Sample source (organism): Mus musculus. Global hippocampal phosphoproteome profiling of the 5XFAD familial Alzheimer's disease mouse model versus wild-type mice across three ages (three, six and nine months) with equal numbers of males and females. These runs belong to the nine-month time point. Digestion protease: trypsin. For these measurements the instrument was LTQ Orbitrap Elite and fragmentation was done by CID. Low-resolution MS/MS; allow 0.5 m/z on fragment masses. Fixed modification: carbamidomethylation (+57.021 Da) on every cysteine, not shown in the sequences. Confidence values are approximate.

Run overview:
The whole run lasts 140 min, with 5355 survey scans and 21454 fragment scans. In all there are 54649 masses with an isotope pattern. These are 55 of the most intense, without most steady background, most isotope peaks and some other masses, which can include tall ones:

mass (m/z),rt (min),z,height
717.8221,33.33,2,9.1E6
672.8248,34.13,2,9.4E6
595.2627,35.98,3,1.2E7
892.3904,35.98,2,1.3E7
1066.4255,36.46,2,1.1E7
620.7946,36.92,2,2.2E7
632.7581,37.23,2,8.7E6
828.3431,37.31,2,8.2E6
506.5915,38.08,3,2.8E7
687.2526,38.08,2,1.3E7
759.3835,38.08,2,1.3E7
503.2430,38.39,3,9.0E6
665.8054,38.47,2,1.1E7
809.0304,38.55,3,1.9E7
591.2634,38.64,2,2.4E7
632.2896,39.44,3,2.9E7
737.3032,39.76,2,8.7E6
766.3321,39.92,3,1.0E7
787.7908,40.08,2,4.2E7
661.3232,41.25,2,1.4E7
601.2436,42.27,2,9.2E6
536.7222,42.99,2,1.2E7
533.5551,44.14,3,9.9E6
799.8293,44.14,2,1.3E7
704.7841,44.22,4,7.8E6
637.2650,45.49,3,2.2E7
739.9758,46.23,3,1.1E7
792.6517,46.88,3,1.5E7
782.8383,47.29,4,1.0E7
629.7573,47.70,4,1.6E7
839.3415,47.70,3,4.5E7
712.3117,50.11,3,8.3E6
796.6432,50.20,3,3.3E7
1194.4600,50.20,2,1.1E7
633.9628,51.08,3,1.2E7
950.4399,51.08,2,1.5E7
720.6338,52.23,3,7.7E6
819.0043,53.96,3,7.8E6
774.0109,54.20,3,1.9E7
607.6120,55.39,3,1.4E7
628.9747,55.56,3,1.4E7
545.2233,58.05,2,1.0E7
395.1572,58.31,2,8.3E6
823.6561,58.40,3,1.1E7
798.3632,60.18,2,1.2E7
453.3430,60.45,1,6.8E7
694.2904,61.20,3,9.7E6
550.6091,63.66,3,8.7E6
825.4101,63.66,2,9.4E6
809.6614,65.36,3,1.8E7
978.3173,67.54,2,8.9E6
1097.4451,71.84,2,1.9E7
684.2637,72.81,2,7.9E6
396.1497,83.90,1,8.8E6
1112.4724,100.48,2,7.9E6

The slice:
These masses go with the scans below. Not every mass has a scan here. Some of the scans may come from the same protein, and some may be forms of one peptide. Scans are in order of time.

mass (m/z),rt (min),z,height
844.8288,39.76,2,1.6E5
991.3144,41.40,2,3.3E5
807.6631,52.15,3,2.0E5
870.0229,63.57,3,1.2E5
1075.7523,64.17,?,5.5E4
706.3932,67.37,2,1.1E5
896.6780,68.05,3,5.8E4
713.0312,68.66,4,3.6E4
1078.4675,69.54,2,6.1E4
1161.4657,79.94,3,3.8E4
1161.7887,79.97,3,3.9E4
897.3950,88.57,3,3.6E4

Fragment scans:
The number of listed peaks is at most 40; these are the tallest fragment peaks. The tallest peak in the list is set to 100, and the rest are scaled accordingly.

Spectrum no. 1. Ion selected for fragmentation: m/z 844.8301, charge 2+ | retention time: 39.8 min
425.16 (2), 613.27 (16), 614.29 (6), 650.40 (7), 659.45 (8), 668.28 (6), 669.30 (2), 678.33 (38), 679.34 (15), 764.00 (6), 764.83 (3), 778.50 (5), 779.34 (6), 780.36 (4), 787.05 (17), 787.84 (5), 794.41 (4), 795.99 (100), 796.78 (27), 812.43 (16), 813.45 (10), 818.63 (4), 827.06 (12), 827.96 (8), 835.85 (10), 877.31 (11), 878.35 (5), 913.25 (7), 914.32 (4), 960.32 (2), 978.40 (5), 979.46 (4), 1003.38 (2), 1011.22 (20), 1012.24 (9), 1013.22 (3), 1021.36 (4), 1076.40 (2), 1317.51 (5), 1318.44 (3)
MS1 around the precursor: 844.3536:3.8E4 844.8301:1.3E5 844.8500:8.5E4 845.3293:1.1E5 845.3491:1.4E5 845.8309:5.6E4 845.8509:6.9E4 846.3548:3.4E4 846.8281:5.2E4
Best match: YHGHSM(ox)S(ph)DPGVSYR (prob. 50%); alternatively YHGHS(ph)M(ox)SDPGVSYR (prob. 10%)
The doubt is over which residue is modified.
Fragments explained for the first candidate: [(795.99, "parent-H3PO4 2+"), (678.33, "y6"), (1011.22, "b8"), (679.34, "y6 iso1"), (835.85, "parent-H2O 2+"), (1012.24, "b8 iso1"), (913.25, "b8-H3PO4"), (914.32, "b8-H3PO4 iso1"), (425.16, "y3"), (960.32, "y8")]

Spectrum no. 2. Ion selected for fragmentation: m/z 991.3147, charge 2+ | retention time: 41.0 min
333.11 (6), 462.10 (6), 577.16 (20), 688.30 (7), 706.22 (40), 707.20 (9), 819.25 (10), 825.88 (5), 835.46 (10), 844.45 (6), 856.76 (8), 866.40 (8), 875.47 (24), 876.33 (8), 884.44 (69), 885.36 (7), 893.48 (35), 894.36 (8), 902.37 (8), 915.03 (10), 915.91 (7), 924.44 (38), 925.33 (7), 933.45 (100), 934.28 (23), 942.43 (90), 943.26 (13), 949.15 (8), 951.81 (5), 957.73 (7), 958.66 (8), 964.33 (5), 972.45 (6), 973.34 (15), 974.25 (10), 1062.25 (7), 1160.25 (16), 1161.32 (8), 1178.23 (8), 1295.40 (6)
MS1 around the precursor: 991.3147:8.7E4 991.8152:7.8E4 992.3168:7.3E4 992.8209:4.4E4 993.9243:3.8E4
Best match: ES(ph)S(ph)DS(ph)TNTTIEDEDAK (prob. 20%); alternatively ES(ph)S(ph)DST(ph)NTTIEDEDAK (prob. 10%); alternatively ES(ph)SDS(ph)T(ph)NTTIEDEDAK (prob. 10%); alternatively ESS(ph)DS(ph)T(ph)NTTIEDEDAK (prob. 10%)
The doubt is over which residue is modified.
Fragments explained for the first candidate: [(942.43, "parent-H3PO4 2+"), (706.22, "y6"), (577.16, "y5"), (819.25, "y7"), (707.20, "y6 iso1"), (1178.23, "b10-H3PO4"), (902.37, "y8-H2O"), (1062.25, "b8"), (688.30, "y6-H2O"), (333.11, "y3"), (462.10, "y4"), (964.33, "b8-H3PO4")]

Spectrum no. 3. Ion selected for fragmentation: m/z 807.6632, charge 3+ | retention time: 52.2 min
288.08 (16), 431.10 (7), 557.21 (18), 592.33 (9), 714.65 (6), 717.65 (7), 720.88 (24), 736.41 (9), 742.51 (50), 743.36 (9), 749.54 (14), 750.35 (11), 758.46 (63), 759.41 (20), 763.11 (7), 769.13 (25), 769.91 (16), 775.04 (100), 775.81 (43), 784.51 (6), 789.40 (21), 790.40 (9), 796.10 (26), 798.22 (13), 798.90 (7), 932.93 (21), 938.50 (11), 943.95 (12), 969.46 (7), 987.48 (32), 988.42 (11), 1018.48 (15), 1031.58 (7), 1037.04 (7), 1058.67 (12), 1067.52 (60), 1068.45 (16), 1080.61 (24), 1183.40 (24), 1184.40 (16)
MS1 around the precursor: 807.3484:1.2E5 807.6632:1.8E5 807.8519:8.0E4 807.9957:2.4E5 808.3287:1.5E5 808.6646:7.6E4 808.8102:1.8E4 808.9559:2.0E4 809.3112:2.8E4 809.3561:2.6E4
Best match: FNSVSSYSDS(ph)RKSS(ph)GDGPDLR (prob. 55%); alternatively FNSVSSYSDSRKS(ph)S(ph)GDGPDLR (prob. 20%); alternatively FNSVSSYSDS(ph)RKS(ph)SGDGPDLR (prob. 15%)
The doubt is over which residue is modified.
Fragments explained for the first candidate: [(775.04, "parent-H3PO4 3+"), (1067.52, "b19 2+"), (987.48, "y17 2+"), (720.88, "y19 3+"), (1080.61, "y19 2+"), (932.93, "b16 2+"), (557.21, "y5"), (288.08, "y2"), (1018.48, "b19-H3PO4 2+"), (798.22, "y8-H3PO4 or b14-H3PO4 2+"), (943.95, "y16 2+"), (938.50, "y17-H3PO4 2+"), (763.11, "b13 2+"), (717.65, "y12 2+"), (431.10, "b4-NH3"), (1031.58, "y19-H3PO4 2+"), (1037.04, "y18 2+"), (969.46, "b9-H2O")]

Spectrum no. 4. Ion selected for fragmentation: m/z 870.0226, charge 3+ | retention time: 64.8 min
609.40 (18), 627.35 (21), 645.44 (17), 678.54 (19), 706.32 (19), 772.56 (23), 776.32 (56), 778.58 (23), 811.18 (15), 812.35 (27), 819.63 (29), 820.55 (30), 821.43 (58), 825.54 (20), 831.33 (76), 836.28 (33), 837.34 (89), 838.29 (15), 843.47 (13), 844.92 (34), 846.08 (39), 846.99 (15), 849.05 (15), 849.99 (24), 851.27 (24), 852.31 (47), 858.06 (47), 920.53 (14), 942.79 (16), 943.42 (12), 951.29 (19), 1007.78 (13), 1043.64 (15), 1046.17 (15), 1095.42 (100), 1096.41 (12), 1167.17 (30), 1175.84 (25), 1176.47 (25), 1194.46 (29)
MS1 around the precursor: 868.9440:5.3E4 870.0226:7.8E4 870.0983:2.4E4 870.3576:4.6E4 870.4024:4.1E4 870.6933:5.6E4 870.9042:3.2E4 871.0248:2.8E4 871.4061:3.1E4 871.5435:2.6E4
Best match: GSLPPAALESS(ph)DS(ph)TNTTIEDEDAK (prob. 15%); alternatively GSLPPAALESS(ph)DST(ph)NTTIEDEDAK (prob. 15%); alternatively GSLPPAALES(ph)SDS(ph)TNTTIEDEDAK (prob. 10%); alternatively GSLPPAALES(ph)S(ph)DSTNTTIEDEDAK (prob. 10%)
The doubt is over which residue is modified.
Fragments explained for the first candidate: [(837.34, "parent-H3PO4 3+"), (844.92, "b16 2+"), (836.28, "b9 or b16-H2O 2+"), (1175.84, "y21 2+"), (951.29, "y16 2+"), (706.32, "y6"), (1043.64, "y18 2+"), (920.53, "y8"), (1007.78, "y17 2+ or b19-H2O 2+"), (843.47, "y14 2+")]

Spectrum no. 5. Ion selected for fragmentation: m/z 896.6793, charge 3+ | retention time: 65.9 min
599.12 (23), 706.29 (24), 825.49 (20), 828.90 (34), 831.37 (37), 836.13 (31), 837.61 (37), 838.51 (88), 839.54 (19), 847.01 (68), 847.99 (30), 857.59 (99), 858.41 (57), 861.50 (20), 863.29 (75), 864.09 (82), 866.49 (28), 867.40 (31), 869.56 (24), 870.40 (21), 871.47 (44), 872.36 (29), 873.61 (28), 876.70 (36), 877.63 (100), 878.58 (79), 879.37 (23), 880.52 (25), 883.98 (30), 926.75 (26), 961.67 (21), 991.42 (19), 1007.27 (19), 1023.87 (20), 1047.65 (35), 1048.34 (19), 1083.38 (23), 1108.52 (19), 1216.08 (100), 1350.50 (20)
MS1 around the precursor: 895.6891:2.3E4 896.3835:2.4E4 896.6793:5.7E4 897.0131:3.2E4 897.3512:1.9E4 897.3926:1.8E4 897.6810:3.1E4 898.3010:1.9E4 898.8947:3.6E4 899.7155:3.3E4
Best match: GSLPPAALESSDS(ph)TNT(ph)T(ph)IEDEDAK (prob. 10%); alternatively GSLPPAALESSDS(ph)T(ph)NTT(ph)IEDEDAK (prob. 5%); alternatively GSLPPAALES(ph)SDSTNT(ph)T(ph)IEDEDAK (prob. 5%); alternatively GSLPPAALES(ph)SDS(ph)TNTT(ph)IEDEDAK (prob. 5%)
The doubt is over which residue is modified.
Fragments explained for the first candidate: [(1216.08, "y21 2+"), (864.09, "parent-H3PO4 3+"), (926.75, "y15 2+"), (706.29, "y6"), (1083.38, "y9-H3PO4 or y18 2+"), (1048.34, "y17 2+"), (1007.27, "b19-H3PO4 2+"), (991.42, "y16 2+")]

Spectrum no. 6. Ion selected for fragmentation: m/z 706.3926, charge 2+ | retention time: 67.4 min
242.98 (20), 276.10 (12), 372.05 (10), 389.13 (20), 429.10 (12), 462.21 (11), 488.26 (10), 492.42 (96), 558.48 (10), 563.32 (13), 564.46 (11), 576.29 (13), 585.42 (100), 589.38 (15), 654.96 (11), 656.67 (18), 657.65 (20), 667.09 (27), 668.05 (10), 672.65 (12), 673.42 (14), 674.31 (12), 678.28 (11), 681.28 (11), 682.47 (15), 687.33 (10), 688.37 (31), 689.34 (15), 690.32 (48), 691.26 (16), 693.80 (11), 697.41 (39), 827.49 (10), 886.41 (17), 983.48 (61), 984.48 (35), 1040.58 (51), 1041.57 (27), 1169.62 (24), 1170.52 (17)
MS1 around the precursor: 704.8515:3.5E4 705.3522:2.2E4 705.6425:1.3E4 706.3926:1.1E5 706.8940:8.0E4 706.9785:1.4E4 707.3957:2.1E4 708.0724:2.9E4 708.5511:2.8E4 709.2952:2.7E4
Best match: LEEGPPVTTVLTR (prob. 99%)
Peaks accounted for: [(585.42, "y11 2+"), (492.42, "y9 2+"), (983.48, "y9"), (1040.58, "y10"), (690.32, "y6"), (697.41, "parent-H2O 2+"), (984.48, "y9 iso1"), (1041.57, "y10 iso1"), (1169.62, "y11"), (242.98, "b2"), (389.13, "y3"), (1170.52, "y11 iso1"), (886.41, "y8"), (691.26, "y6 iso1"), (589.38, "y5"), (276.10, "y2"), (429.10, "b4"), (488.26, "y4"), (372.05, "b3")]

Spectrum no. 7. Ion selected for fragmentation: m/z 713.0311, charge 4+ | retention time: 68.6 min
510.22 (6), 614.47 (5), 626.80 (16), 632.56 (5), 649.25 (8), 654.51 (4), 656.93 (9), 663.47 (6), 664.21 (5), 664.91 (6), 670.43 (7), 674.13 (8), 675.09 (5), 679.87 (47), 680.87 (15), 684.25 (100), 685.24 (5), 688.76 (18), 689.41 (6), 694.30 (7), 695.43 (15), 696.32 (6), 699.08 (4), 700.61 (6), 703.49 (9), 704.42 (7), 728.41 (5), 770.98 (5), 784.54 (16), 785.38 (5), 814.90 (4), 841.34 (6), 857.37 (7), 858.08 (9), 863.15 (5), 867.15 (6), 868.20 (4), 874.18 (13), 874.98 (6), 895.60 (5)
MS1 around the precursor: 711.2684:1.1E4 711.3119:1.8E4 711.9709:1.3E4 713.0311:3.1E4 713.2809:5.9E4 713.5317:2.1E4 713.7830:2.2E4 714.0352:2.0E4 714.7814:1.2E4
Best match: GAT(ph)PAEDDEDKDIDLFGSDEEEEDK (prob. 55%); alternatively GATPAEDDEDKDIDLFGS(ph)DEEEEDK (prob. 35%)
The doubt is over which residue is modified.
Fragments explained for the first candidate: [(688.76, "parent-H3PO4 4+"), (784.54, "b15-H3PO4 2+"), (858.08, "b16-H3PO4 2+"), (649.25, "y5"), (670.43, "b13-H3PO4 2+")]

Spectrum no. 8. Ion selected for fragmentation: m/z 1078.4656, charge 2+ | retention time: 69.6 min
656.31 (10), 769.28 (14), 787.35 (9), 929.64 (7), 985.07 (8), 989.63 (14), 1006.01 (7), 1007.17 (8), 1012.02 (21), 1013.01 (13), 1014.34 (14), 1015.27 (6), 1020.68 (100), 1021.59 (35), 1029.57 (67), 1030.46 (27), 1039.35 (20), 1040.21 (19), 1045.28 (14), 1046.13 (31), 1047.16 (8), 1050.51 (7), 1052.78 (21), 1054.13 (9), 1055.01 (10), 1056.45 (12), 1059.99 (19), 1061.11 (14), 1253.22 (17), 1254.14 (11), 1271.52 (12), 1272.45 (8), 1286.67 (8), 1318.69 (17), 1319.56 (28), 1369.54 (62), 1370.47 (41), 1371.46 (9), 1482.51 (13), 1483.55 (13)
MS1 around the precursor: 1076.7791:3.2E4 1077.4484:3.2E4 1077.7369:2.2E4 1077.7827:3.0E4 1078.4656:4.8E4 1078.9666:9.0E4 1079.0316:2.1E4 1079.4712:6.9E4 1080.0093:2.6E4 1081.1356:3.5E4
Best match: ISEASWLPEEHYSSS(ph)PEK (prob. 55%); alternatively ISEASWLPEEHYS(ph)SSPEK (prob. 20%); alternatively ISEASWLPEEHYSS(ph)SPEK (prob. 15%)
The doubt is over which residue is modified.
Fragments explained for the first candidate: [(1029.57, "parent-H3PO4 2+"), (1369.54, "y11"), (1370.47, "y11 iso1"), (769.28, "b7-H2O"), (1014.34, "y8"), (1045.28, "y9-H3PO4"), (1483.55, "y12 iso1"), (1482.51, "y12"), (1271.52, "y11-H3PO4"), (656.31, "b6-H2O"), (787.35, "b7"), (929.64, "y16-H3PO4 2+"), (1015.27, "y8 iso1")]

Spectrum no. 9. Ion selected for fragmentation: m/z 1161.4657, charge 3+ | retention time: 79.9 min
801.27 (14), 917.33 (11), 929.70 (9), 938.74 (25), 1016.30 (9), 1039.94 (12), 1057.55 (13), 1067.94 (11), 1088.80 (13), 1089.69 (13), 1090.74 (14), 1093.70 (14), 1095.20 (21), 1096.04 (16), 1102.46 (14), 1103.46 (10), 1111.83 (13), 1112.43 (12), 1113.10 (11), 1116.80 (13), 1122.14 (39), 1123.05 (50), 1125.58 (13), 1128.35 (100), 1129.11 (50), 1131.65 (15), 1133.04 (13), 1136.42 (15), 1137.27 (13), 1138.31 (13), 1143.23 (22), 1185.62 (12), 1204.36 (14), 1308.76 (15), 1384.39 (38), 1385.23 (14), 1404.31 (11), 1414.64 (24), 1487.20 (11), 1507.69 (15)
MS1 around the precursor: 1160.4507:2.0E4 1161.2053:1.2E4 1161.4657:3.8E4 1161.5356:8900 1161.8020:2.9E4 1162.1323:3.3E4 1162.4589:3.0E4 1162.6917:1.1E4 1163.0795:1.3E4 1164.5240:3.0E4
Best match: QAGLVGEPDPEGSS(ph)PGTSESWNYDSNCVFCR (prob. 45%); alternatively QAGLVGEPDPEGS(ph)SPGTSESWNYDSNCVFCR (prob. 10%)
The doubt is over which residue is modified.
Fragments explained for the first candidate: [(1123.05, "b22-H2O 2+ or y18 2+"), (938.74, "b19 2+"), (1414.64, "y24 2+"), (1308.76, "y22 2+"), (1507.69, "y26 2+"), (1093.70, "b11"), (1057.55, "y8"), (1039.94, "y17 2+")]

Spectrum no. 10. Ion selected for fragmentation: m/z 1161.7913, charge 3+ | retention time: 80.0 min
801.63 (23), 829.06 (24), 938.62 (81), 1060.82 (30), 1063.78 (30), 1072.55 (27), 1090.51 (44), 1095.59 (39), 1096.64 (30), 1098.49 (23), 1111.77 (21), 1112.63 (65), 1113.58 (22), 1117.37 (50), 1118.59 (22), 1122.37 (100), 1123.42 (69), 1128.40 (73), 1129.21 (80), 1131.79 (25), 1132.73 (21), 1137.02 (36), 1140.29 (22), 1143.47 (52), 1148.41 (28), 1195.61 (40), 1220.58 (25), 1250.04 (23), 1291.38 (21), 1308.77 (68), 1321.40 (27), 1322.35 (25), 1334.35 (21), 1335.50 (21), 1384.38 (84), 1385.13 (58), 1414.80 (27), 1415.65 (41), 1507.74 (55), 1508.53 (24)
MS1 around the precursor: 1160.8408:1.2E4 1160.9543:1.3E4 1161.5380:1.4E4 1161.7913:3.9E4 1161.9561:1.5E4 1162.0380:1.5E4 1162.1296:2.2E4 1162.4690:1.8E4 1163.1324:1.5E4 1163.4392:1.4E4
Best match: QAGLVGEPDPEGSS(ph)PGTSESWN(deam)YDSNCVFCR (prob. 15%); alternatively QAGLVGEPDPEGSS(ph)PGTSESWNYDSN(deam)CVFCR (prob. 15%); alternatively QAGLVGEPDPEGSS(ph)PGTSESWNYDSNCVFCR isolated at M+1 (prob. 5%); alternatively GQENPGEDEAGSKDEDSETDY(ph)SSEDEEILTK (prob. 5%)
Fragments explained for the first candidate: [(938.62, "b19 2+"), (1129.21, "parent-H3PO4 3+"), (1308.77, "y22 2+"), (1220.58, "y9")]

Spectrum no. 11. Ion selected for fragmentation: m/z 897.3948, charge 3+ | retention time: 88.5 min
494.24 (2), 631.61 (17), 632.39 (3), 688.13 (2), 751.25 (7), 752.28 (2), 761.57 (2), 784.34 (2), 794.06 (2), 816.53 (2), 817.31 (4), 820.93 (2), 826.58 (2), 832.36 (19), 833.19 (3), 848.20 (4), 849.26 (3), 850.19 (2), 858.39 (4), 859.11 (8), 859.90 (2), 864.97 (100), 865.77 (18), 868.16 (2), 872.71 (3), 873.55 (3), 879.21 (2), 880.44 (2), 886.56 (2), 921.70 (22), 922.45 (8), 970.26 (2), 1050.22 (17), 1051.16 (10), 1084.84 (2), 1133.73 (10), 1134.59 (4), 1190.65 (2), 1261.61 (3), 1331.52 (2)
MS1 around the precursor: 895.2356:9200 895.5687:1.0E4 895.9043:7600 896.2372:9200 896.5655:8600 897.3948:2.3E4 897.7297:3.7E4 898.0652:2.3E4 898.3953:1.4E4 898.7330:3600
Best match: S(ph)GSLS(ph)PCPPGDTLPWNLPLHEQK (prob. 50%); alternatively SGS(ph)LS(ph)PCPPGDTLPWNLPLHEQK (prob. 35%)
The doubt is over which residue is modified.
Fragments explained for the first candidate: [(864.97, "parent-H3PO4 3+"), (921.70, "y16 2+ or b17-H3PO4 2+"), (1050.22, "y18 2+"), (631.61, "y10 2+"), (1133.73, "y19 2+"), (1261.61, "y10"), (1331.52, "b13-H3PO4"), (688.13, "y11 2+"), (494.24, "b5-H3PO4")]

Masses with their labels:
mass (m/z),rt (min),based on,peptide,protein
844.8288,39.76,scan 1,YHGHSM(ox)S(ph)DPGVSYR (only a guess),"Pdha1, if the peptide is right"
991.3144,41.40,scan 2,ES(ph)S(ph)DS(ph)TNTTIEDEDAK (only a guess),"Camk2b, if the peptide is right"
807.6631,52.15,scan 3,FNSVSSYSDS(ph)RKSS(ph)GDGPDLR (site uncertain),Nos1
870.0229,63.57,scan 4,GSLPPAALESS(ph)DS(ph)TNTTIEDEDAK (only a guess),"a variant or close relative of Camk2b, if the peptide is right"
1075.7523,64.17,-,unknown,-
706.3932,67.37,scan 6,LEEGPPVTTVLTR,Pdha1
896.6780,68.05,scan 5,GSLPPAALESSDS(ph)TNT(ph)T(ph)IEDEDAK (only a guess),"a variant or close relative of Camk2b, if the peptide is right"
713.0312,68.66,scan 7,GAT(ph)PAEDDEDKDIDLFGSDEEEEDK (site uncertain),Eef1d
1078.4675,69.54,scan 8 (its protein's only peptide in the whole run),ISEASWLPEEHYSSS(ph)PEK (site uncertain),Dmxl1 (rests on one peptide)
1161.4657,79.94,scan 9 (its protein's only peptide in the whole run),QAGLVGEPDPEGSS(ph)PGTSESWNYDSNCVFCR (only a guess),"Hint3, if the peptide is right (rests on one peptide)"
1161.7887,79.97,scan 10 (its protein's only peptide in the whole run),QAGLVGEPDPEGSS(ph)PGTSESWN(deam)YDSNCVFCR (only a guess),"Hint3, if the peptide is right (rests on one peptide)"
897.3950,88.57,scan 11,S(ph)GSLS(ph)PCPPGDTLPWNLPLHEQK (site uncertain),Macf1